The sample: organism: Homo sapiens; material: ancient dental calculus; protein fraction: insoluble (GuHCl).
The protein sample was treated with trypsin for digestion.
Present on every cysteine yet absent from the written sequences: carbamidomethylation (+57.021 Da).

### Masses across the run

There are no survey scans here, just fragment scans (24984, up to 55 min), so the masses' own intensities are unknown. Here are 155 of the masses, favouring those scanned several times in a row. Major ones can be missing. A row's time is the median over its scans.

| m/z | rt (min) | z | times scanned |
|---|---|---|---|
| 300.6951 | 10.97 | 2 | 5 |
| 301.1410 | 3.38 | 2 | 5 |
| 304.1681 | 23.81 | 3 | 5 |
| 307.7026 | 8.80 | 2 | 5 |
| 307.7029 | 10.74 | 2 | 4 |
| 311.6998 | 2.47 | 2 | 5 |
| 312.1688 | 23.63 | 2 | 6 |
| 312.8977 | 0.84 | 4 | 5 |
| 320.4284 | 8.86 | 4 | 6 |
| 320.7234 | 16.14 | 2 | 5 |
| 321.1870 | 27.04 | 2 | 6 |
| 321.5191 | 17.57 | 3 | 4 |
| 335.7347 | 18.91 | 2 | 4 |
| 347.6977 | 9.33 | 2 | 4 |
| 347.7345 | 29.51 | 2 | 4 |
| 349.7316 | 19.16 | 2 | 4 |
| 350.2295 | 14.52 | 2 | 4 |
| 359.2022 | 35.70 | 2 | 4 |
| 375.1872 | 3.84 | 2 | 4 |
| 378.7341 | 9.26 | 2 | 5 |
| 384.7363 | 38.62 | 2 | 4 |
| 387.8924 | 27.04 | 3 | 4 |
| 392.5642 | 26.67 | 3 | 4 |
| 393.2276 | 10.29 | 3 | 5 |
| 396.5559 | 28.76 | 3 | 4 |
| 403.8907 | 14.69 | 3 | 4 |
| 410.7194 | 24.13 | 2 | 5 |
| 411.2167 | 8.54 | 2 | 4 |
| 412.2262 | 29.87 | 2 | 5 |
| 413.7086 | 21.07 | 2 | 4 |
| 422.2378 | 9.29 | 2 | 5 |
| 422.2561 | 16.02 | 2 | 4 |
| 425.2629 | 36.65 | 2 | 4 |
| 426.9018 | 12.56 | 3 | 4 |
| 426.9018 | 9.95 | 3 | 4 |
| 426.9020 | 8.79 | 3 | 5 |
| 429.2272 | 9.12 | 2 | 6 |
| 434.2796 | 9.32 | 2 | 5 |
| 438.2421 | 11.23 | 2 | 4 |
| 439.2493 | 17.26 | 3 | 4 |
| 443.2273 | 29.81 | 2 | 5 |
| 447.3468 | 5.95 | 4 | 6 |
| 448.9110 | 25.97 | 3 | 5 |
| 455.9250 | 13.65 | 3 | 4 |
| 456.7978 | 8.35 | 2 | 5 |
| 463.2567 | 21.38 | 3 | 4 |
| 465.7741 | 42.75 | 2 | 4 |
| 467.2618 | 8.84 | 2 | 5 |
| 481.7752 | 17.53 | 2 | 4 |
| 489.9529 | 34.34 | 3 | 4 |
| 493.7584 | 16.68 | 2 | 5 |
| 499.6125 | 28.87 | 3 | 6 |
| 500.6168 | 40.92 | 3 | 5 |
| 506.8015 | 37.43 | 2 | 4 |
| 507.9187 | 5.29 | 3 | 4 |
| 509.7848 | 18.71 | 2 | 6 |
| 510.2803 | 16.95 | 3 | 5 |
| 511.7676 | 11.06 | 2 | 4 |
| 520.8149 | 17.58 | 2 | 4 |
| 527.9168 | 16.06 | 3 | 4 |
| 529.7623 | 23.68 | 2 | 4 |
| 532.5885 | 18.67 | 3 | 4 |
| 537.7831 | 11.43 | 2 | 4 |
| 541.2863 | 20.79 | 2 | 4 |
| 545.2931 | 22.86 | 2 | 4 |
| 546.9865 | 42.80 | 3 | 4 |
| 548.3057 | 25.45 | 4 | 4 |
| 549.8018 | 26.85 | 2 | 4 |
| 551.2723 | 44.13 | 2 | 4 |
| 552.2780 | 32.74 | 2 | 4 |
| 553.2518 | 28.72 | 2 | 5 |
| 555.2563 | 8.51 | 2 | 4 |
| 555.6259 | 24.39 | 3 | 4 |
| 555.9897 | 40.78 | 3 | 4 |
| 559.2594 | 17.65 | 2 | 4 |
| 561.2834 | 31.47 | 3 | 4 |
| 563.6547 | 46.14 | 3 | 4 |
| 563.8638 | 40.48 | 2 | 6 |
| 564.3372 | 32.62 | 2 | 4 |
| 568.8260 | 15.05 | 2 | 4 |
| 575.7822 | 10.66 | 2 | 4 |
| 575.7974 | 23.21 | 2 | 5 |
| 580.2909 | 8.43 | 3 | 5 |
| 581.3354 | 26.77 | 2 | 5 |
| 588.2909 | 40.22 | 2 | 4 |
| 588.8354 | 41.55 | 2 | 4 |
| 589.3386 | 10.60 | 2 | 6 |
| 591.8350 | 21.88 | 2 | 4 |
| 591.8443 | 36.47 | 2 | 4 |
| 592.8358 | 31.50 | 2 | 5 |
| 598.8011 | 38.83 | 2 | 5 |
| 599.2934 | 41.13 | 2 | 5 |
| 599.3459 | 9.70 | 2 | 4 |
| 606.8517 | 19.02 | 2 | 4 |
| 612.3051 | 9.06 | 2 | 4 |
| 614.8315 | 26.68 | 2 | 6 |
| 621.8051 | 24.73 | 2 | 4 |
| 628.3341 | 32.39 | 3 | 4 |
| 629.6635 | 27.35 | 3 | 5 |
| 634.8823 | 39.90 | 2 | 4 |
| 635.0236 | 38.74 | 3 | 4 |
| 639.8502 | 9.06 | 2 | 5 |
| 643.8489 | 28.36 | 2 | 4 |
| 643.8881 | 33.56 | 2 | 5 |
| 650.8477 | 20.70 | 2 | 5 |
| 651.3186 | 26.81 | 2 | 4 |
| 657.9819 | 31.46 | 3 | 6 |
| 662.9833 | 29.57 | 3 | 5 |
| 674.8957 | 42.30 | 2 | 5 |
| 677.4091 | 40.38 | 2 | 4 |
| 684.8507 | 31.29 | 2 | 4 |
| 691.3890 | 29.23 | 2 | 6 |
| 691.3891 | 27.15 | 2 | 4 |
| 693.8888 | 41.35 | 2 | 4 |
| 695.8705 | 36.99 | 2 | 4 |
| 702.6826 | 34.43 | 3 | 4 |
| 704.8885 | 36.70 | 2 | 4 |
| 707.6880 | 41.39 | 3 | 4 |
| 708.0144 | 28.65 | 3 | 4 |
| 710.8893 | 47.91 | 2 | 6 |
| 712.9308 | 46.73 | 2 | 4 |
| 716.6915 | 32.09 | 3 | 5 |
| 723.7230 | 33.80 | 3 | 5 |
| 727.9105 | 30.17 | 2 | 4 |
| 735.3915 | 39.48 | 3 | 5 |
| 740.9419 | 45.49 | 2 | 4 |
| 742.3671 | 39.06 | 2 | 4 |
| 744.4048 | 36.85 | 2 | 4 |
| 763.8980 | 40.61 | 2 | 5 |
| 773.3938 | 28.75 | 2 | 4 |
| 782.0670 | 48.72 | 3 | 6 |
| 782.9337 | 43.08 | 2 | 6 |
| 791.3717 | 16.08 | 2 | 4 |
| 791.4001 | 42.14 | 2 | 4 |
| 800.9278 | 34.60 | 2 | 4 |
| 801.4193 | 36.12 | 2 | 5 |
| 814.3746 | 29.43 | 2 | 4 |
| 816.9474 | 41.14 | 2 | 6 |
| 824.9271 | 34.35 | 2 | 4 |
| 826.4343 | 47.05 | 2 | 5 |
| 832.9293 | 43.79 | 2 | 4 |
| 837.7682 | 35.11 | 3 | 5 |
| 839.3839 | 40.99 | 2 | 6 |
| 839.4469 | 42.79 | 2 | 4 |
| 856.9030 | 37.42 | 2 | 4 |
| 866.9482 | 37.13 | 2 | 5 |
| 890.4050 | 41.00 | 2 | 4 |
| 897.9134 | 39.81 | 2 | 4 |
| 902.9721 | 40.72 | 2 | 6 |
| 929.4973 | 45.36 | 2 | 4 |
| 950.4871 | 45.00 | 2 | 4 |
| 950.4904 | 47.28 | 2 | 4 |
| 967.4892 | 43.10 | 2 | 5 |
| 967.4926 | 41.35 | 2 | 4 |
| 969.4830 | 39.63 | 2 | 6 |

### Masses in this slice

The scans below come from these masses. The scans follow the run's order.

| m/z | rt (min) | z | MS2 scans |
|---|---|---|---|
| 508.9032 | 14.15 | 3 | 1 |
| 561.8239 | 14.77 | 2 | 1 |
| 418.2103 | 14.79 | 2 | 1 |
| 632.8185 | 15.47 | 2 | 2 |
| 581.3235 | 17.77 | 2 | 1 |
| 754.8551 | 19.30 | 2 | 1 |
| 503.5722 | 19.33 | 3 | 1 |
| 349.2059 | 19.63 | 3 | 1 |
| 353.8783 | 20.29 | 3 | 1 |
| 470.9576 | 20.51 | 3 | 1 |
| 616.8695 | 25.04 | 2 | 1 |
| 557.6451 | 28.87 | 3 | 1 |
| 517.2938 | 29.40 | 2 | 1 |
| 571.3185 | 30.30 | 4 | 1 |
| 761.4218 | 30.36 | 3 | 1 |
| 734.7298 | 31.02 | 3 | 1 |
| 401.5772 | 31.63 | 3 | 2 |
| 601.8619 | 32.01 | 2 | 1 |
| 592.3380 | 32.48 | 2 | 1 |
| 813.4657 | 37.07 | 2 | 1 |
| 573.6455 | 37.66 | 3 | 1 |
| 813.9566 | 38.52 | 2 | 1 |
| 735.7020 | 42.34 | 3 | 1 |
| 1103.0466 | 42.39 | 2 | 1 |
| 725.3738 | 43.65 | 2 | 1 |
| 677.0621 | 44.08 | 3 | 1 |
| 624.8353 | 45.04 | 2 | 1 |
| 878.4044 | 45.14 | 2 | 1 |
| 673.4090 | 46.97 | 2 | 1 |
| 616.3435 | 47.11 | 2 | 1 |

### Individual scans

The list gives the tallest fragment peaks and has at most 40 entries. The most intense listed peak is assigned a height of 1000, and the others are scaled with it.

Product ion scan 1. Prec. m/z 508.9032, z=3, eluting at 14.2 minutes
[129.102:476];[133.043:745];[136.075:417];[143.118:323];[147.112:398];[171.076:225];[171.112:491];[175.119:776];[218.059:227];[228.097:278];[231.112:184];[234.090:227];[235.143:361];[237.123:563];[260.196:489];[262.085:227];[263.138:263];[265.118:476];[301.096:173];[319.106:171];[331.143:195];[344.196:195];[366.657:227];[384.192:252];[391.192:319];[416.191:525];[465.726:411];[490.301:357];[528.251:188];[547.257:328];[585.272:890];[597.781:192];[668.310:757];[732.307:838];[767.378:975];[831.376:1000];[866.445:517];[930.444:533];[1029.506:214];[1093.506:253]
Leading candidate: LGCTYVVM[Oxidation]GHSER
Assignment confidence: secure, 99%
Alternative assignments: none
Peak assignments: {"imm(C(cam))": 133.043, "imm(Y)": 136.075, "a2": 143.118, "b2": 171.112, "y1": 175.119, "internal GC": 218.059, "internal CT-CO": 234.090, "internal YV-CO": 235.143, "internal TY-CO": 237.123, "internal CT": 262.085, "internal YV": 263.138, "internal TY": 265.118, "internal GCT-H2O": 301.096, "internal GCT": 319.106, "b3": 331.143, "y6++": 366.657, "y7-CH4SO++": 384.192, "y3": 391.192, "y7++": 416.191, "y8++": 465.726, "y4": 528.251, "y9++": 547.257, "y5": 585.272, "y10++": 597.781, "y6-CH4SO": 668.310, "y6": 732.307, "y7-CH4SO": 767.378, "y7": 831.376, "y8-CH4SO": 866.445, "y8": 930.444, "y9-CH4SO": 1029.506, "y9": 1093.506}

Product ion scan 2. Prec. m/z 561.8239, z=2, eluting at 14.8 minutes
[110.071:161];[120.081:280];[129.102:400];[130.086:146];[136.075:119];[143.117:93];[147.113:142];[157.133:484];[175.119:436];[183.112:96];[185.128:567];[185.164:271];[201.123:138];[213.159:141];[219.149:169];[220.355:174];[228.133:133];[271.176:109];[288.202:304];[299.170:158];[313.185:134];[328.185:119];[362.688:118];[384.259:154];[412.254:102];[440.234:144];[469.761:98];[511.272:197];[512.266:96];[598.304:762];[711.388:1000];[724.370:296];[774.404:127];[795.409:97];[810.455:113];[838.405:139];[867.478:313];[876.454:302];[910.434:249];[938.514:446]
Leading candidate: LAAGVLSAGHAR
Assignment confidence: secure, 99%
Alternative assignments: none
Peak assignments: {"imm(H)": 110.071, "a2": 157.133, "y1": 175.119, "internal LS-H2O": 183.112, "b2": 185.128, "internal VL-CO": 185.164, "internal LS": 201.123, "internal VL": 213.159, "internal AGV": 228.133, "internal AAGV": 299.170, "b4": 313.185, "a5": 384.259, "b5": 412.254, "y4": 440.234, "y10++": 469.761, "y5": 511.272, "y6": 598.304, "y7": 711.388, "y8": 810.455, "y9": 867.478, "y10": 938.514}

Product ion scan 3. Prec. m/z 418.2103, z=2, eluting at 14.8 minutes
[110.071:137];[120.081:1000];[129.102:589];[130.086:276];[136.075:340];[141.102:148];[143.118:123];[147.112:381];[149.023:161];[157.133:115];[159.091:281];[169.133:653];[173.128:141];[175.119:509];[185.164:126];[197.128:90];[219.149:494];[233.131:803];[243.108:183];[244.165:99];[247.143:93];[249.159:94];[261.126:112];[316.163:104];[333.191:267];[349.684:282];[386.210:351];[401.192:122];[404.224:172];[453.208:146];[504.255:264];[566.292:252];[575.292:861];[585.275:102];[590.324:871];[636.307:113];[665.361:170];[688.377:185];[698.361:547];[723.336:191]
Leading candidate: M[Oxidation]IAGNWK
Assignment confidence: secure, 99%
Alternative assignments: none
Peak assignments: {"y1-H2O": 129.102, "y1-NH3": 130.086, "y1": 147.112, "imm(W)": 159.091, "b2-CH4SO": 197.128, "a2": 233.131, "internal AGN": 243.108, "b2": 261.126, "y2-NH3": 316.163, "y2": 333.191, "precursor-CH4SO++": 386.210, "y4": 504.255, "y5": 575.292, "y6": 688.377}

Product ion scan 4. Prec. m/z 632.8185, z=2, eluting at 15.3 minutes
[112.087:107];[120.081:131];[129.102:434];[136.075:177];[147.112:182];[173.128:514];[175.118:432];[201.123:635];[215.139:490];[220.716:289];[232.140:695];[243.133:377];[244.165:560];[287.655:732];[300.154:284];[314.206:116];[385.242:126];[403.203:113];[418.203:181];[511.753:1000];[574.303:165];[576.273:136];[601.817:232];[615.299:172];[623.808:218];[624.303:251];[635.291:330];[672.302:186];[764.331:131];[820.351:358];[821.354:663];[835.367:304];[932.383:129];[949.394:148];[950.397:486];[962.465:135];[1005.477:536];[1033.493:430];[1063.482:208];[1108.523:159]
Leading candidate: LEGLYDRGEGR
Assignment confidence: secure, 99%
Alternative assignments: none
Peak assignments: {"imm(R-NH3)": 112.087, "imm(Y)": 136.075, "y1": 175.118, "a2": 215.139, "y2": 232.140, "b2": 243.133, "y5++": 287.655, "b3": 300.154, "y4": 418.203, "y9++": 511.753, "y5": 574.303, "y10++": 576.273, "precursor-H2O++": 623.808, "precursor-NH3++": 624.303, "y6-NH3": 672.302, "y7-NH3": 835.367, "y9-NH3": 1005.477, "b9": 1033.493}

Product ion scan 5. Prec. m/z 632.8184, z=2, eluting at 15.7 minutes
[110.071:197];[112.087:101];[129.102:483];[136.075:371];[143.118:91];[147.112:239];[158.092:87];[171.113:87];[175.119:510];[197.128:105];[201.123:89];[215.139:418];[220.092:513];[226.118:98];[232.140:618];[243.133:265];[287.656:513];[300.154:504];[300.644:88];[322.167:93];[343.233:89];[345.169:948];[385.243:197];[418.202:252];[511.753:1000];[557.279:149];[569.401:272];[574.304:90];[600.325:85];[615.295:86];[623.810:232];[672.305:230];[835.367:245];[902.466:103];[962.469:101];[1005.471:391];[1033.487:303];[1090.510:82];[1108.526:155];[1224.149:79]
The same precursor as scan 4 and at about the same time. The peaks in common include scan 4's b3, b9, y1, y2, y4, y5, y5++ and y9++.
Leading candidate: LEGLYDRGEGR
Assignment confidence: secure, 99%
Alternative assignments: none
Peak assignments: {"imm(R-NH3)": 112.087, "imm(Y)": 136.075, "internal GL-CO": 143.118, "y1-NH3": 158.092, "internal GL": 171.113, "y1": 175.119, "a2": 215.139, "y2": 232.140, "b2": 243.133, "y5++": 287.656, "b3": 300.154, "y6++": 345.169, "y4": 418.202, "y9++": 511.753, "y5-NH3": 557.279, "y5": 574.304, "precursor-H2O++": 623.810, "y6-NH3": 672.305, "y7-NH3": 835.367, "y9-NH3": 1005.471, "b9": 1033.487, "b10": 1090.510}

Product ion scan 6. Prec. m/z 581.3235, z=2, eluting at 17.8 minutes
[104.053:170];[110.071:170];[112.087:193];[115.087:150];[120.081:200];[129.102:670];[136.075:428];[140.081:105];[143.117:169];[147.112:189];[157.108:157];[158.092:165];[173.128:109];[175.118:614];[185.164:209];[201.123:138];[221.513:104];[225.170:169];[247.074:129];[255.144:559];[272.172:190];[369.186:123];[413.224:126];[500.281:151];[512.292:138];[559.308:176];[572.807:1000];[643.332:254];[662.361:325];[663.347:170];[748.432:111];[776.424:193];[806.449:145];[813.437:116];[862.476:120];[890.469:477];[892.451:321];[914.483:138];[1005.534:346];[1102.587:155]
Leading candidate: RITEYLNPR
Assignment confidence: secure, 99%
Alternative assignments: none
Peak assignments: {"imm(R-NH3)": 112.087, "imm(Y)": 136.075, "y1-H2O": 157.108, "y1-NH3": 158.092, "y1": 175.118, "y2-NH3": 255.144, "y2": 272.172, "y3-NH3": 369.186, "b4": 500.281, "precursor-NH3++": 572.807, "y5": 662.361, "b5": 663.347, "a6": 748.432, "b6": 776.424, "a7": 862.476, "b7": 890.469, "y7": 892.451, "y8": 1005.534}

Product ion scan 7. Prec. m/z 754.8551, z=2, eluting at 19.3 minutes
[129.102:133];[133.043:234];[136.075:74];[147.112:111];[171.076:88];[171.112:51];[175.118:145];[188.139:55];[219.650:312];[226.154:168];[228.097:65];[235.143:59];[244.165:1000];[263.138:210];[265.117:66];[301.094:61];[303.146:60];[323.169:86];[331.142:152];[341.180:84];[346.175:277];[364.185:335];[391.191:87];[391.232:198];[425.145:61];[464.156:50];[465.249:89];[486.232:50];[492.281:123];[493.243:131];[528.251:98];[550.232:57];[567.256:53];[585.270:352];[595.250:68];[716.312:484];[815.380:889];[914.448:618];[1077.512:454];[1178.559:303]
Against scan 1, the neutral mass is about 15.99 Da lighter. The peaks in common include scan 1's b2, b3, y1, y3, y4 and y5. Moved by the same mass: scan 1's y6 to 716.312, y7 to 815.380, y8 to 914.448, y9 to 1077.512.
Leading candidate: LGCTYVVMGHSER
Assignment confidence: secure, 99%
Alternative assignments: none
Peak assignments: {"imm(C(cam))": 133.043, "imm(Y)": 136.075, "b2": 171.112, "y1": 175.118, "internal YV-CO": 235.143, "internal YV": 263.138, "internal TY": 265.117, "a3": 303.146, "b3": 331.142, "internal TYV-H2O": 346.175, "internal TYV": 364.185, "y3": 391.191, "internal CTY": 425.145, "internal YVVM": 493.243, "y4": 528.251, "y5-H2O": 567.256, "y5": 585.270, "b5": 595.250, "y6": 716.312, "y7": 815.380, "y8": 914.448, "y9": 1077.512, "y10": 1178.559}

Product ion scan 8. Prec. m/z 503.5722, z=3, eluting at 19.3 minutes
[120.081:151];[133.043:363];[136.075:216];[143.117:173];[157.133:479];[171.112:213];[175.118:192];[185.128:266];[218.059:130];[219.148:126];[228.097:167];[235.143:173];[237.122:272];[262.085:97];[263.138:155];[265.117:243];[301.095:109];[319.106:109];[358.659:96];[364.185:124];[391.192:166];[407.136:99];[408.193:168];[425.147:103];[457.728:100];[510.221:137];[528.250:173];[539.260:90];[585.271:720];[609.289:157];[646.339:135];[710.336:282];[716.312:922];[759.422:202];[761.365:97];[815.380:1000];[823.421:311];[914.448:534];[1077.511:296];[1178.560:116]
The same neutral mass as scan 7, at another charge and at about the same time. The peaks in common include that scan's y3, y4, y5, y6, y7, y8, y9 and y10.
Leading candidate: LGCTYVVMGHSER
Assignment confidence: secure, 99%
Alternative assignments: none
Peak assignments: {"imm(C(cam))": 133.043, "imm(Y)": 136.075, "a2": 143.117, "b2": 171.112, "y1": 175.118, "internal GC": 218.059, "internal YV-CO": 235.143, "internal TY-CO": 237.122, "internal CT": 262.085, "internal YV": 263.138, "internal TY": 265.117, "internal GCT-H2O": 301.095, "internal GCT": 319.106, "y6++": 358.659, "internal TYV": 364.185, "y3": 391.192, "internal CTY-H2O": 407.136, "y7++": 408.193, "internal CTY": 425.147, "y8++": 457.728, "y4": 528.250, "y9++": 539.260, "y5": 585.271, "y6": 716.312, "y7": 815.380, "y8": 914.448, "y9": 1077.511, "y10": 1178.560}

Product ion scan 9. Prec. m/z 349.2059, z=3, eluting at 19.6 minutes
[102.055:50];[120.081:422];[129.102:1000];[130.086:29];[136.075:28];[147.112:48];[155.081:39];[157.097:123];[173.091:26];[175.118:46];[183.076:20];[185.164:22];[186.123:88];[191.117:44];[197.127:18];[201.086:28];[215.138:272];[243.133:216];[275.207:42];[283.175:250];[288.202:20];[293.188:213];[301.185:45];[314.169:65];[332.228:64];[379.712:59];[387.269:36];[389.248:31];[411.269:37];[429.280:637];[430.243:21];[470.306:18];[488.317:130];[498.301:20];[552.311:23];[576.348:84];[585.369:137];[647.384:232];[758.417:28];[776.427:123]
Leading candidate: GVLEAFPGKK
Assignment confidence: secure, 99%
Alternative assignments: none
Peak assignments: {"imm(E)": 102.055, "imm(F)": 120.081, "a2": 129.102, "y1-NH3": 130.086, "y1": 147.112, "internal PG": 155.081, "b2": 157.097, "internal EA-CO": 173.091, "internal EA-H2O": 183.076, "internal GK": 186.123, "internal EA": 201.086, "internal LE-CO": 215.138, "internal LE": 243.133, "y2": 275.207, "internal PGK": 283.175, "internal LEA": 314.169, "y3": 332.228, "y7-H2O++": 379.712, "y4-H2O": 411.269, "y4": 429.280, "internal FPGK": 430.243, "y5": 576.348, "y6": 647.384, "y7-H2O": 758.417, "y7": 776.427}

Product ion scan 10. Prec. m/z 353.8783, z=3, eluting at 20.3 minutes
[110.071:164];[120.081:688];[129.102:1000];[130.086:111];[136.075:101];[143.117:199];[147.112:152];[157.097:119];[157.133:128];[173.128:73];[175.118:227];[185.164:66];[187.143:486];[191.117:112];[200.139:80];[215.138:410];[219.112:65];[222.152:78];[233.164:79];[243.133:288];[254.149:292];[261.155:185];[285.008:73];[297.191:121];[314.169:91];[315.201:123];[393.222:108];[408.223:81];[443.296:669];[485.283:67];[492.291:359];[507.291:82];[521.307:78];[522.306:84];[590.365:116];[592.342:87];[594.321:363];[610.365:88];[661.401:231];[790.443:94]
Relative to scan 9, the neutral mass is about 14.02 Da heavier. Recurring here: scan 9's b2 and y1. Shifted by that mass: scan 9's y4 to 443.296, y5 to 590.365, y6 to 661.401, y7 to 790.443.
Leading candidate: GVLEAFPGK[Methyl]K
Assignment confidence: probable, 85%
Alternative assignments: none
Peak assignments: {"imm(F)": 120.081, "a2": 129.102, "y1-NH3": 130.086, "y1": 147.112, "b2": 157.097, "internal AF-CO": 191.117, "internal GK[Methyl]": 200.139, "internal LE-CO": 215.138, "internal AF": 219.112, "y4++": 222.152, "internal LE": 243.133, "internal PGK[Methyl]": 297.191, "internal LEA": 314.169, "y4": 443.296, "y5": 590.365, "y6": 661.401, "y7": 790.443}

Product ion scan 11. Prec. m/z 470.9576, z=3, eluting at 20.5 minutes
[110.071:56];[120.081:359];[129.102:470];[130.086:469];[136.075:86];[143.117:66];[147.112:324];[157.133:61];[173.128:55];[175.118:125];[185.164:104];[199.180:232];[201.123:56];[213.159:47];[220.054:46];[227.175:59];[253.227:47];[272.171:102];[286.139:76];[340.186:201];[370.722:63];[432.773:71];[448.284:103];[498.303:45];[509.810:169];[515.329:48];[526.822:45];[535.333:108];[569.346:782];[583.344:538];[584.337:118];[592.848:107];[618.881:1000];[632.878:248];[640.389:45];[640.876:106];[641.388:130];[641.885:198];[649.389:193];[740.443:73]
Leading candidate: LIDRPLRPGFVK
Assignment confidence: secure, 99%
Alternative assignments: none
Peak assignments: {"imm(F)": 120.081, "y1-H2O": 129.102, "y1-NH3": 130.086, "y1": 147.112, "a2": 199.180, "b2": 227.175, "b7++": 432.773, "b4": 498.303, "b9++": 509.810, "y9-NH3++": 526.822, "y9++": 535.333, "b10++": 583.344, "y10-NH3++": 584.337, "y10++": 592.848, "b11++": 632.878, "y11-H2O++": 640.389, "y11-NH3++": 640.876, "y11++": 649.389}

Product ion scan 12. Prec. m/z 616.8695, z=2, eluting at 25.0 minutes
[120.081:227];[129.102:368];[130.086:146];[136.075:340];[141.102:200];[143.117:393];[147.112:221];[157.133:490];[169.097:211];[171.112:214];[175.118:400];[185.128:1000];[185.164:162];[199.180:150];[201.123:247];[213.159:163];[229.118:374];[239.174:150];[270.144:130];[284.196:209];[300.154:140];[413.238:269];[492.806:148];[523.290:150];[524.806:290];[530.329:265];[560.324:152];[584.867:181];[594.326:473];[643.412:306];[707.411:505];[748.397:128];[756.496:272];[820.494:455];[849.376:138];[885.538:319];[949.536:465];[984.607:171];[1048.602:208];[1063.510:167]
Leading candidate: IAVELLAM[Oxidation]SK[Methyl]K
Assignment confidence: probable, 90%
Alternative assignments: none
Peak assignments: {"y1-H2O": 129.102, "y1-NH3": 130.086, "internal AV-CO": 143.117, "y1": 147.112, "a2": 157.133, "internal AV": 171.112, "b2": 185.128, "internal VE-CO": 201.123, "internal VE": 229.118, "b3": 284.196, "internal AVE": 300.154, "b4": 413.238, "y9-CH4SO++": 492.806, "y4": 523.290, "y9++": 524.806, "y5-CH4SO": 530.329, "y10++": 560.324, "precursor-CH4SO++": 584.867, "y5": 594.326, "y6-CH4SO": 643.412, "y6": 707.411, "y7-CH4SO": 756.496, "y7": 820.494, "y8-CH4SO": 885.538, "y8": 949.536, "y9-CH4SO": 984.607, "y9": 1048.602}

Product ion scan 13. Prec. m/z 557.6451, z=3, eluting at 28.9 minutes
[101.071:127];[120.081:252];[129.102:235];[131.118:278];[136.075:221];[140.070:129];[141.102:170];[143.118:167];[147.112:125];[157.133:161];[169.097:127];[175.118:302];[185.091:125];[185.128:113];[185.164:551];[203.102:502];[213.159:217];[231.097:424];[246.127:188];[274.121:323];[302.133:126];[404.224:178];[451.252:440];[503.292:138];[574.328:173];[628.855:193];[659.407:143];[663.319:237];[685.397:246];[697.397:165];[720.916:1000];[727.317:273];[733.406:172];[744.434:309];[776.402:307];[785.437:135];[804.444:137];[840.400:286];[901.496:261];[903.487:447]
Leading candidate: TEALQLRDAVAVTAGR
Assignment confidence: secure, 99%
Alternative assignments: none
Peak assignments: {"imm(Q)": 101.071, "y1": 175.118, "a2": 203.102, "b2": 231.097, "b3": 302.133, "y4": 404.224, "y5": 503.292, "y6": 574.328, "y12++": 628.855, "y13++": 685.397, "y14++": 720.916, "y8": 744.434, "y15++": 785.437}

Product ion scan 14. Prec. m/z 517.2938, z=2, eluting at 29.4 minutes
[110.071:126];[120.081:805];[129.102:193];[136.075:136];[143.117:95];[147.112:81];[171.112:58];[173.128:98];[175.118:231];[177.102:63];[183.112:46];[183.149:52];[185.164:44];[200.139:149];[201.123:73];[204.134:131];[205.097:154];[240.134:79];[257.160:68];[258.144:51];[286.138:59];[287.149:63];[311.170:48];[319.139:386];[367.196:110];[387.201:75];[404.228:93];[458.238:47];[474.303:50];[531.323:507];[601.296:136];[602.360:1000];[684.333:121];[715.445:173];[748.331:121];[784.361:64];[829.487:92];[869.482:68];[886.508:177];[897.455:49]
Leading candidate: FGNIAGSIVR
Assignment confidence: secure, 99%
Alternative assignments: none
Peak assignments: {"imm(F)": 120.081, "internal SI-CO": 173.128, "y1": 175.118, "a2": 177.102, "internal SI-H2O": 183.112, "internal SI": 201.123, "b2": 205.097, "internal GSI-H2O": 240.134, "y2-NH3": 257.160, "internal GSI": 258.144, "b3": 319.139, "y4": 474.303, "y5": 531.323, "y6": 602.360, "y7": 715.445, "y8": 829.487, "y9-NH3": 869.482, "y9": 886.508}

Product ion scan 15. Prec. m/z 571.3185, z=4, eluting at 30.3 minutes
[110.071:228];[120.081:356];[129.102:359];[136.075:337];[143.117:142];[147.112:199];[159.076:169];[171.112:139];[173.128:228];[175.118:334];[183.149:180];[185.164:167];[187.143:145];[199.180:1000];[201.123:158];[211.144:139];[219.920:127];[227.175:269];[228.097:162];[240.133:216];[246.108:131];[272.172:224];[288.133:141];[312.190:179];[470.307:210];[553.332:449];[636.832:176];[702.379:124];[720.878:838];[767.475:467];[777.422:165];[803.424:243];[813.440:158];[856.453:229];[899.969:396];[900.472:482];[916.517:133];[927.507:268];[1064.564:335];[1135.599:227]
Leading candidate: LLGTVSSALPAHAHCPTVVVPR
Assignment confidence: secure, 99%
Alternative assignments: none
Peak assignments: {"imm(H)": 110.071, "internal LG-CO": 143.117, "internal GT": 159.076, "internal LG": 171.112, "internal TV-CO": 173.128, "y1": 175.118, "internal LP-CO": 183.149, "a2": 199.180, "internal TV": 201.123, "internal LP": 211.144, "b2": 227.175, "internal SSA-H2O": 228.097, "internal SSA": 246.108, "y2": 272.172, "y4": 470.307, "b6-H2O": 553.332, "y11++": 636.832, "y13++": 720.878, "y7": 767.475, "y14++": 777.422, "y16++": 856.453, "y17++": 899.969, "y17++ isotope": 900.472, "y8": 927.507, "y9": 1064.564, "y10": 1135.599}

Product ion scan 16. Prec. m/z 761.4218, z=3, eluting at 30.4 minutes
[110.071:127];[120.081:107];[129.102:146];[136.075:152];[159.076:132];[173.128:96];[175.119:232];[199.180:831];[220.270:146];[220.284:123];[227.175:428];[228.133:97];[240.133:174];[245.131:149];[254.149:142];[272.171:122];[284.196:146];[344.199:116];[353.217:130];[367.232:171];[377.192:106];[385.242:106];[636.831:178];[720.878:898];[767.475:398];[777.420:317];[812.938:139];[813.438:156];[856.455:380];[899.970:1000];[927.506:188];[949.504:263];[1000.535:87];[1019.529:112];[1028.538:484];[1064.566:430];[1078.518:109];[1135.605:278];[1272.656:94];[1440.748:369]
The same neutral mass as scan 15, in a different charge state and at about the same time. Shared peaks include scan 15's y8, y9, y10, y11++, y13++, y14++, y16++ and y17++.
Leading candidate: LLGTVSSALPAHAHCPTVVVPR
Assignment confidence: secure, 99%
Alternative assignments: none
Peak assignments: {"imm(H)": 110.071, "internal GT": 159.076, "y1": 175.119, "a2": 199.180, "b2": 227.175, "y2": 272.171, "b3": 284.196, "internal ALPA": 353.217, "b4-H2O": 367.232, "internal PAHA": 377.192, "b4": 385.242, "y11++": 636.831, "y13++": 720.878, "y7": 767.475, "y14++": 777.420, "y15++": 812.938, "y15++ isotope": 813.438, "y16++": 856.455, "y17++": 899.970, "y8": 927.506, "y18++": 949.504, "y20-H2O++": 1019.529, "y20++": 1028.538, "y9": 1064.566, "y10": 1135.605, "y11": 1272.656, "y13": 1440.748}

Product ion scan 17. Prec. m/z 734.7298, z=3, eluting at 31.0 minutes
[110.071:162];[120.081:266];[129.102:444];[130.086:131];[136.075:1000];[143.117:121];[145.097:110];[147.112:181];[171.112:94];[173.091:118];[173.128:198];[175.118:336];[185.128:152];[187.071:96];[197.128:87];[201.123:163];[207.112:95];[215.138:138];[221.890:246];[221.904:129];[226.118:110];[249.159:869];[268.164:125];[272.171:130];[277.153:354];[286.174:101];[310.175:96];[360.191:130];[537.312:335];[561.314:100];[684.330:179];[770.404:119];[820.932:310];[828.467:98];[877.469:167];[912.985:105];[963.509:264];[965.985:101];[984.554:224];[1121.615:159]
Leading candidate: YLTALTFGN[Deamidated]VHGVYKPGHVK
Assignment confidence: probable, 90%
Alternative assignments: none
Peak assignments: {"imm(H)": 110.071, "imm(F)": 120.081, "y1-H2O": 129.102, "y1-NH3": 130.086, "imm(Y)": 136.075, "internal TA-CO": 145.097, "y1": 147.112, "internal TA": 173.091, "internal AL": 185.128, "internal LT-H2O": 197.128, "internal LT": 215.138, "a2": 249.159, "internal LTA-H2O": 268.164, "b2": 277.153, "internal LTA": 286.174, "b3-H2O": 360.191, "y5": 537.312, "y10++": 561.314, "y14++": 770.404, "y15++": 820.932, "y7": 828.467, "y16++": 877.469, "y17++": 912.985, "y18++": 963.509, "y9": 984.554, "y10": 1121.615}

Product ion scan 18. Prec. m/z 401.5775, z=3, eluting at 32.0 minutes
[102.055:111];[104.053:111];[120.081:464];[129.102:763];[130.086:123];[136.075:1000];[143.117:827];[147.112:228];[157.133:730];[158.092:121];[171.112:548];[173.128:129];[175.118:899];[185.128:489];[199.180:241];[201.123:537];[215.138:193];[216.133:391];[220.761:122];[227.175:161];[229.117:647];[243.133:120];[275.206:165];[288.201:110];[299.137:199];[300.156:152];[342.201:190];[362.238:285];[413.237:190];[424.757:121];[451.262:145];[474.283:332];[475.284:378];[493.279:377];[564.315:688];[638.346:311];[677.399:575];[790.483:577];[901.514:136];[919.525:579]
Relative to scan 12, this peptide measures about 30.01 Da lighter. The peaks in common include that scan's b2, b4 and y1. Shifted by that mass: scan 12's y4 to 493.279, y5 to 564.315, y6 to 677.399, y7 to 790.483, y8 to 919.525.
Leading candidate: IAVELLAMSKK
Assignment confidence: secure, 99%
Alternative assignments: none
Peak assignments: {"imm(E)": 102.055, "imm(M)": 104.053, "y1-H2O": 129.102, "y1-NH3": 130.086, "y1": 147.112, "a2": 157.133, "b2": 185.128, "y2": 275.206, "internal AVE": 300.156, "internal VEL": 342.201, "y3": 362.238, "b4": 413.237, "y8-H2O++": 451.262, "y4": 493.279, "y5": 564.315, "y6": 677.399, "y7": 790.483, "y8-H2O": 901.514, "y8": 919.525}

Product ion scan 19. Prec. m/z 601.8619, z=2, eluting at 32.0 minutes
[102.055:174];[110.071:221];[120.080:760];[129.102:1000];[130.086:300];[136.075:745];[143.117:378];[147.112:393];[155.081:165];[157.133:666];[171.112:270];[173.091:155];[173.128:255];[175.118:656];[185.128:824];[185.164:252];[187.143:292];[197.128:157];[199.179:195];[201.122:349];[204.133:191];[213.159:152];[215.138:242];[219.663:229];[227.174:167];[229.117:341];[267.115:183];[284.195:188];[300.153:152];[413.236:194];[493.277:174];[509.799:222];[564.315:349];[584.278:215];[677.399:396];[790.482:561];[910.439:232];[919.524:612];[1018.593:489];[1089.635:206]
Same neutral mass as scan 18, in a different charge state and at about the same time. The peaks in common include scan 18's b2, b4, y1, y4, y5, y6, y7 and y8.
Leading candidate: IAVELLAMSKK
Assignment confidence: secure, 99%
Alternative assignments: none
Peak assignments: {"imm(E)": 102.055, "y1-H2O": 129.102, "y1-NH3": 130.086, "internal AV-CO": 143.117, "y1": 147.112, "a2": 157.133, "internal AV": 171.112, "b2": 185.128, "internal LL-CO": 199.179, "internal VE-CO": 201.122, "internal LL": 227.174, "internal VE": 229.117, "b3": 284.195, "internal AVE": 300.153, "b4": 413.236, "y4": 493.277, "y9++": 509.799, "y5": 564.315, "y6": 677.399, "y7": 790.482, "y8": 919.524, "y9": 1018.593, "y10": 1089.635}

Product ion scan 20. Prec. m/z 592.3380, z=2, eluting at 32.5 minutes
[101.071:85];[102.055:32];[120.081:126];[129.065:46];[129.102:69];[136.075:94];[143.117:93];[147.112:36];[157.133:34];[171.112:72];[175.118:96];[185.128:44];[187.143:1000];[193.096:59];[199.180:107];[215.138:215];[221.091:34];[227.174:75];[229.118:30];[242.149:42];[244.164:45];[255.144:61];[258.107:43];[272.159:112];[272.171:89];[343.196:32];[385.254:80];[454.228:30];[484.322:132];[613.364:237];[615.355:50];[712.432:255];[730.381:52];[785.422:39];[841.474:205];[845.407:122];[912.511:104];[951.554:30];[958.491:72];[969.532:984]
Leading candidate: TLGAEVEVLPR
Assignment confidence: secure, 99%
Alternative assignments: none
Peak assignments: {"internal GA-CO": 101.071, "imm(E)": 102.055, "internal GA": 129.065, "internal LG-CO": 143.117, "internal LG": 171.112, "y1": 175.118, "a2": 187.143, "b2": 215.138, "internal EV": 229.118, "internal LGA": 242.149, "a3": 244.164, "y2-NH3": 255.144, "internal GAE": 258.107, "b3": 272.159, "y2": 272.171, "b4": 343.196, "y3": 385.254, "b5-H2O": 454.228, "y4": 484.322, "y5": 613.364, "y6": 712.432, "y7": 841.474, "y9": 969.532}

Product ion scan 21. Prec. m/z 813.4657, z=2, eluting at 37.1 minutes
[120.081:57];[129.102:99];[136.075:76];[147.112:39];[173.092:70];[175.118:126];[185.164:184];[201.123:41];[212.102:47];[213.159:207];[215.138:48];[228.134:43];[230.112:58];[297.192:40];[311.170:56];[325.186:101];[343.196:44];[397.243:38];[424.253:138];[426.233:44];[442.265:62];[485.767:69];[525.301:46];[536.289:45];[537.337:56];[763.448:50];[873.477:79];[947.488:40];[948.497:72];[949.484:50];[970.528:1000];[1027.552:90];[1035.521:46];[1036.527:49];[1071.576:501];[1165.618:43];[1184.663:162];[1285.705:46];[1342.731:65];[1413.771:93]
Leading candidate: VLAGTITPGTELINAR
Assignment confidence: secure, 99%
Alternative assignments: none
Peak assignments: {"y1": 175.118, "a2": 185.164, "internal AGT-H2O": 212.102, "b2": 213.159, "internal TI": 215.138, "internal IN": 228.134, "internal AGT": 230.112, "internal LAGT": 343.196, "b5-H2O": 424.253, "b5": 442.265, "y9++": 485.767, "y10++": 536.289, "b6-H2O": 537.337, "y8": 873.477, "y9": 970.528, "y10": 1071.576, "y11": 1184.663, "y12": 1285.705, "y13": 1342.731, "y14": 1413.771}

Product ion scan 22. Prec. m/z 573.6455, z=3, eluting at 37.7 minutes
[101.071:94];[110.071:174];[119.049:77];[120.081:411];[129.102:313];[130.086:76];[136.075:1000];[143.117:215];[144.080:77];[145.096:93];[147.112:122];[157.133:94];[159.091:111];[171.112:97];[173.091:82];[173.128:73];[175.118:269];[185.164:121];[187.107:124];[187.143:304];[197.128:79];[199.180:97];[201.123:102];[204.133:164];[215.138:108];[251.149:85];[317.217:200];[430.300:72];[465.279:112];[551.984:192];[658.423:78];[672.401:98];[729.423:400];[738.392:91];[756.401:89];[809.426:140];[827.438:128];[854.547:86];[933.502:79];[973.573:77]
Leading candidate: TILHFGSAYGGNALLGK
Assignment confidence: secure, 99%
Alternative assignments: none
Peak assignments: {"imm(H)": 110.071, "imm(F)": 120.081, "y1-H2O": 129.102, "y1-NH3": 130.086, "imm(Y)": 136.075, "internal LG-CO": 143.117, "y1": 147.112, "internal LG": 171.112, "y2-NH3": 187.107, "a2": 187.143, "b2-H2O": 197.128, "y2": 204.133, "b2": 215.138, "internal LH": 251.149, "y3": 317.217, "y4": 430.300, "b4": 465.279, "y7": 672.401, "y8": 729.423, "b7-H2O": 738.392, "b7": 756.401, "b8": 827.438}

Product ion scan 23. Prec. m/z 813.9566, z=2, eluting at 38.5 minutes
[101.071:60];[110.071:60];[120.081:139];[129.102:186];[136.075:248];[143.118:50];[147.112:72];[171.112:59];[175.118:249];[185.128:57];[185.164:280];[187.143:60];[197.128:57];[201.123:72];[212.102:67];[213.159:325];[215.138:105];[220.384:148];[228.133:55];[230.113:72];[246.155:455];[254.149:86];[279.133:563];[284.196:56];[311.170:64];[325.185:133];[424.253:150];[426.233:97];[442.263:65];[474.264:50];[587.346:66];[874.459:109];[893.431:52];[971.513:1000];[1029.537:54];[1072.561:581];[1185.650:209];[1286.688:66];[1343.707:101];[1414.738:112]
Against scan 21, the neutral mass is about 0.98 Da heavier. The peaks in common include that scan's b2, b5 and y1. Shifted by that mass: scan 21's y8 to 874.459, y9 to 971.513, y10 to 1072.561, y11 to 1185.650, y12 to 1286.688.
Leading candidate: VLAGTITPGTELIN[Deamidated]AR
Assignment confidence: secure, 99%
Alternative assignments: none
Peak assignments: {"y1": 175.118, "internal LA": 185.128, "a2": 185.164, "internal TI-CO": 187.143, "internal TI-H2O": 197.128, "internal AGT-H2O": 212.102, "b2": 213.159, "internal TI": 215.138, "internal AGT": 230.113, "y2": 246.155, "b3": 284.196, "b5-H2O": 424.253, "b5": 442.263, "y4": 474.264, "y5": 587.346, "y8": 874.459, "y9": 971.513, "y10": 1072.561, "y11": 1185.650, "y12": 1286.688, "y13": 1343.707, "y14": 1414.738}

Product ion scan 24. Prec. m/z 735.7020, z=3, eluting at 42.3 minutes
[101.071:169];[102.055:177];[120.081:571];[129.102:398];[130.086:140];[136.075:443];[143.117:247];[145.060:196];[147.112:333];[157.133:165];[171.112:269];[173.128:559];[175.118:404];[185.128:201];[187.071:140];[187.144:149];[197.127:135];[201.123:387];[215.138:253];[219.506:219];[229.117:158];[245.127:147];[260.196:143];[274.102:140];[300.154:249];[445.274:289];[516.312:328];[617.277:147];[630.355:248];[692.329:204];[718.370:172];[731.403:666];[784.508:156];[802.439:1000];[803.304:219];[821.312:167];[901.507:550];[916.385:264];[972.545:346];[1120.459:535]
Leading candidate: SGETEDTTIADLAVATNAGQIK
Assignment confidence: secure, 99%
Alternative assignments: none
Peak assignments: {"imm(Q)": 101.071, "imm(E)": 102.055, "y1-H2O": 129.102, "y1-NH3": 130.086, "internal AV-CO": 143.117, "b2": 145.060, "y1": 147.112, "internal IA-CO": 157.133, "internal AV": 171.112, "internal IA": 185.128, "internal GE": 187.071, "internal TI-CO": 187.144, "internal TI-H2O": 197.127, "internal DL-CO": 201.123, "internal TI": 215.138, "internal DL": 229.117, "y2": 260.196, "b3": 274.102, "internal IAD": 300.154, "y4": 445.274, "y5": 516.312, "y6": 630.355, "y7": 731.403, "y8": 802.439, "b8-H2O": 803.304, "b8": 821.312, "y9": 901.507, "b9-H2O": 916.385, "y10": 972.545, "b11": 1120.459}

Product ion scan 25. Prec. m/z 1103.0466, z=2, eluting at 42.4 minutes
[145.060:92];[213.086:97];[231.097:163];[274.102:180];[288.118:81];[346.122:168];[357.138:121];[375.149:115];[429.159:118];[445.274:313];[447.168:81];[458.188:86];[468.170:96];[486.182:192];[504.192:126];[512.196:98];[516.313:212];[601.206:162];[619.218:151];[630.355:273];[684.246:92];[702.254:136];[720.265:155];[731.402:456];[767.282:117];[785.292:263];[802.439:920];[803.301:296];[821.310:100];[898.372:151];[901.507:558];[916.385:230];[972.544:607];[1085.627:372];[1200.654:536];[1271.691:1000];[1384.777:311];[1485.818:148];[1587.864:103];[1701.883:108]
Same neutral mass as scan 24, in a different charge state and at about the same time. Shared peaks include that scan's b8, y4, y5, y6, y7, y8, y9 and y10.
Leading candidate: SGETEDTTIADLAVATNAGQIK
Assignment confidence: secure, 99%
Alternative assignments: none
Peak assignments: {"b2": 145.060, "internal ET-H2O": 213.086, "internal ET": 231.097, "b3": 274.102, "internal GET": 288.118, "internal TED": 346.122, "b4-H2O": 357.138, "b4": 375.149, "y4": 445.274, "internal TEDT": 447.168, "b5-H2O": 486.182, "b5": 504.192, "y5": 516.313, "b6-H2O": 601.206, "b6": 619.218, "y6": 630.355, "b7-H2O": 702.254, "b7": 720.265, "y7": 731.402, "y8": 802.439, "b8-H2O": 803.301, "b8": 821.310, "y9": 901.507, "b9-H2O": 916.385, "y10": 972.544, "y11": 1085.627, "y12": 1200.654, "y13": 1271.691, "y14": 1384.777, "y15": 1485.818, "y17": 1701.883}

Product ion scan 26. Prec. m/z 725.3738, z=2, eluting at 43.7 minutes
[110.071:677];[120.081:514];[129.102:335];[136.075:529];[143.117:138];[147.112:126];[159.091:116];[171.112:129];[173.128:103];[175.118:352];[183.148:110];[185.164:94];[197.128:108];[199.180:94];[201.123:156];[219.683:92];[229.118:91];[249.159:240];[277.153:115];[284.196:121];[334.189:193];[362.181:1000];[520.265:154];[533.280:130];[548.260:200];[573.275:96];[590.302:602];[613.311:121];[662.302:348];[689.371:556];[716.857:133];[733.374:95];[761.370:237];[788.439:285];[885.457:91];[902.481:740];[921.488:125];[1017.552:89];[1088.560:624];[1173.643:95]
Leading candidate: [Gln->pyro-Glu]-QIHWNVVGPNFR
Assignment confidence: secure, 99%
Alternative assignments: none
Peak assignments: {"imm(H)": 110.071, "imm(F)": 120.081, "imm(W)": 159.091, "y1": 175.118, "a2": 197.128, "a3": 334.189, "b3": 362.181, "a4": 520.265, "y4": 533.280, "b4": 548.260, "y5-NH3": 573.275, "y5": 590.302, "y10++": 613.311, "b5": 662.302, "y6": 689.371, "precursor-NH3++": 716.857, "a6": 733.374, "b6": 761.370, "y7": 788.439, "y8-NH3": 885.457, "y8": 902.481, "y9": 1088.560}

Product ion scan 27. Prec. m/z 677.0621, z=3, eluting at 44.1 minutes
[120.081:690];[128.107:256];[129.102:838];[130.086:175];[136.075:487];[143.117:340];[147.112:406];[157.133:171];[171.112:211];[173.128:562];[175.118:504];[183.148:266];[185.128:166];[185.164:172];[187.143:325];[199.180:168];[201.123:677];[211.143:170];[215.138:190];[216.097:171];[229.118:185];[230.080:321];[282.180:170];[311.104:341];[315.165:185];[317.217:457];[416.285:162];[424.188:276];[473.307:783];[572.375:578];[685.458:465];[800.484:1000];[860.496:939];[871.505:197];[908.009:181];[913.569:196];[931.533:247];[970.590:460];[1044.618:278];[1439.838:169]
Leading candidate: VTNFKPIASTGLDLVGVGLK
Assignment confidence: secure, 99%
Alternative assignments: none
Peak assignments: {"imm(F)": 120.081, "y1-H2O": 129.102, "y1-NH3": 130.086, "internal GL-CO": 143.117, "y1": 147.112, "internal IA-CO": 157.133, "internal GL": 171.112, "a2": 173.128, "internal PI-CO": 183.148, "internal IA": 185.128, "b2": 201.123, "internal PI": 211.143, "internal TN": 216.097, "internal LD": 229.118, "internal PIA": 282.180, "b3": 315.165, "y3": 317.217, "y4": 416.285, "y5": 473.307, "y6": 572.375, "y7": 685.458, "y8": 800.484, "b8": 871.505, "y9": 913.569, "y10": 970.590, "y15": 1439.838}

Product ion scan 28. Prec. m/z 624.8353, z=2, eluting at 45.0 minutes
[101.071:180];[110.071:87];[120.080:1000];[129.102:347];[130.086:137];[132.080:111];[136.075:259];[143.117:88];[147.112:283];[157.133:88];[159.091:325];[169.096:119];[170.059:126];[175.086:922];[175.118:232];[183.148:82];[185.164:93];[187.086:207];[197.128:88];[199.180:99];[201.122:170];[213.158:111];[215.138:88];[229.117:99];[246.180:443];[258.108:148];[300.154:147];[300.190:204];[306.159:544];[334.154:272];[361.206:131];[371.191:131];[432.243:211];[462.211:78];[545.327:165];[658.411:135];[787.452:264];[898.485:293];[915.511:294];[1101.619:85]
Leading candidate: FWQEIIADVK
Assignment confidence: secure, 99%
Alternative assignments: none
Peak assignments: {"imm(Q)": 101.071, "imm(F)": 120.080, "y1-H2O": 129.102, "y1-NH3": 130.086, "y1": 147.112, "imm(W)": 159.091, "y2": 246.180, "internal QE": 258.108, "internal IAD": 300.154, "a2": 306.159, "b2": 334.154, "y3": 361.206, "internal QEI": 371.191, "y4": 432.243, "b3": 462.211, "y5": 545.327, "y6": 658.411, "y7": 787.452, "y8-NH3": 898.485, "y8": 915.511}

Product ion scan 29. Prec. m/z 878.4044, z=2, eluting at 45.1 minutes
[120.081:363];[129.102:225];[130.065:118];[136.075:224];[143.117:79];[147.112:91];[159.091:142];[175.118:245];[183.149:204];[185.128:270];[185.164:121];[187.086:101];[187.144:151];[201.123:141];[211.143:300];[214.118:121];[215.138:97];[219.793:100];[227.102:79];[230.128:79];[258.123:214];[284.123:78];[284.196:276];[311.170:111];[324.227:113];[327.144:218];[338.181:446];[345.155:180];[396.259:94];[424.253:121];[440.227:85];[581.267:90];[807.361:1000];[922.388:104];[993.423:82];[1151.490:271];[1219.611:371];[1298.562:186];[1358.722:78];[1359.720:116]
Leading candidate: AWSLFGTADPEGADYR
Assignment confidence: secure, 99%
Alternative assignments: none
Peak assignments: {"imm(F)": 120.081, "imm(Y)": 136.075, "imm(W)": 159.091, "y1": 175.118, "internal SL": 201.123, "internal PE": 227.102, "a2": 230.128, "b2": 258.123, "internal ADP": 284.123, "b3-H2O": 327.144, "y2": 338.181, "b3": 345.155, "b4-H2O": 440.227, "y5": 581.267, "y7": 807.361, "y8": 922.388, "y9": 993.423, "y11": 1151.490, "y12": 1298.562}

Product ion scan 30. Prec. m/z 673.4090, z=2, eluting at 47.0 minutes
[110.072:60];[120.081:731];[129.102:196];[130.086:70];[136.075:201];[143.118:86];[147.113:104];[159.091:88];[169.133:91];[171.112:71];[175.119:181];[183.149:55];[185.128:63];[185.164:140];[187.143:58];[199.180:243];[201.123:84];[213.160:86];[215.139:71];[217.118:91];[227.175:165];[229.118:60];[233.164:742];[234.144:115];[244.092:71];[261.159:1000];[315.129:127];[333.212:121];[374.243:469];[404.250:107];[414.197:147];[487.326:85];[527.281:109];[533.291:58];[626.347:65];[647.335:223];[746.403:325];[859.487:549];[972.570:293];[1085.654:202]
Leading candidate: LFLILVNEAVSK
Assignment confidence: secure, 99%
Alternative assignments: none
Peak assignments: {"imm(F)": 120.081, "y1-H2O": 129.102, "y1-NH3": 130.086, "internal AV-CO": 143.118, "y1": 147.113, "internal AV": 171.112, "internal LV-CO": 185.164, "internal LI-CO": 199.180, "internal LV": 213.160, "y2-NH3": 217.118, "internal LI": 227.175, "a2": 233.164, "y2": 234.144, "internal NE": 244.092, "b2": 261.159, "internal NEA": 315.129, "y3": 333.212, "b3": 374.243, "y4": 404.250, "internal VNEA": 414.197, "b4": 487.326, "y5": 533.291, "y6": 647.335, "y7": 746.403, "y8": 859.487, "y9": 972.570, "y10": 1085.654}

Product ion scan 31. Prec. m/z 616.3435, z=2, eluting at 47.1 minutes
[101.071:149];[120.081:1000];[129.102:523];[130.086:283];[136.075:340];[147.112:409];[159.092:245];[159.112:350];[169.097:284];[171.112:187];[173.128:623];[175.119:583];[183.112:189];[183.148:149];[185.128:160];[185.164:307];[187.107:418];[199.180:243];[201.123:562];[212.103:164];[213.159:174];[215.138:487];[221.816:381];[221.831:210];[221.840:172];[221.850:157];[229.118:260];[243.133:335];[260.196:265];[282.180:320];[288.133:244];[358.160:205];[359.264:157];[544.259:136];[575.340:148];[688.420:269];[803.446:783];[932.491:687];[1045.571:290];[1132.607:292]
Leading candidate: VSLEN[Deamidated]LTDVLK
Assignment confidence: secure, 99%
Alternative assignments: none
Peak assignments: {"y1-H2O": 129.102, "y1-NH3": 130.086, "y1": 147.112, "a2": 159.112, "b2-H2O": 169.097, "b2": 187.107, "y2": 260.196, "b3-H2O": 282.180, "internal LEN[Deamidated]": 358.160, "y3": 359.264, "b5": 544.259, "y5": 575.340, "y6": 688.420, "y7": 803.446, "y8": 932.491, "y9": 1045.571, "y10": 1132.607}

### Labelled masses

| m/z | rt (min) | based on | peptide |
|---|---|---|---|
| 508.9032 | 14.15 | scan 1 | LGCTYVVM[Oxidation]GHSER |
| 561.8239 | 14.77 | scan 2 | LAAGVLSAGHAR |
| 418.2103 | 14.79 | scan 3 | M[Oxidation]IAGNWK |
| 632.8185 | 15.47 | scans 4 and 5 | LEGLYDRGEGR |
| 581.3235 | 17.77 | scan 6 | RITEYLNPR |
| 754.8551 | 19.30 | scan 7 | LGCTYVVMGHSER |
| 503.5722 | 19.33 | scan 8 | LGCTYVVMGHSER |
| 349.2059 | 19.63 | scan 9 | GVLEAFPGKK |
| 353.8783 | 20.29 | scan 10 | GVLEAFPGK[Methyl]K |
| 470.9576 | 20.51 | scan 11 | LIDRPLRPGFVK |
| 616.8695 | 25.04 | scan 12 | IAVELLAM[Oxidation]SK[Methyl]K |
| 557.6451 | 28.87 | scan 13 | TEALQLRDAVAVTAGR |
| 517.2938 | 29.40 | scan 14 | FGNIAGSIVR |
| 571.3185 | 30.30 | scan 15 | LLGTVSSALPAHAHCPTVVVPR |
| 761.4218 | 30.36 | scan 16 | LLGTVSSALPAHAHCPTVVVPR |
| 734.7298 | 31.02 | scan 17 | YLTALTFGN[Deamidated]VHGVYKPGHVK |
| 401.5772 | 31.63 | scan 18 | IAVELLAMSKK |
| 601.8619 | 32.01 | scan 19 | IAVELLAMSKK |
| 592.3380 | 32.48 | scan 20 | TLGAEVEVLPR |
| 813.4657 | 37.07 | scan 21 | VLAGTITPGTELINAR |
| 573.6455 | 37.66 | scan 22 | TILHFGSAYGGNALLGK |
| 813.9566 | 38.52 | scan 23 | VLAGTITPGTELIN[Deamidated]AR |
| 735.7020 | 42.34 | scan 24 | SGETEDTTIADLAVATNAGQIK |
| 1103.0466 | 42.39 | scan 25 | SGETEDTTIADLAVATNAGQIK |
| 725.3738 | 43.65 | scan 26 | [Gln->pyro-Glu]-QIHWNVVGPNFR |
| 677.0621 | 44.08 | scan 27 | VTNFKPIASTGLDLVGVGLK |
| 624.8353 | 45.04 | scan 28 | FWQEIIADVK |
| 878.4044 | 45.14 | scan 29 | AWSLFGTADPEGADYR |
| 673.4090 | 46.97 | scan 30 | LFLILVNEAVSK |
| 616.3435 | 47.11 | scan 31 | VSLEN[Deamidated]LTDVLK |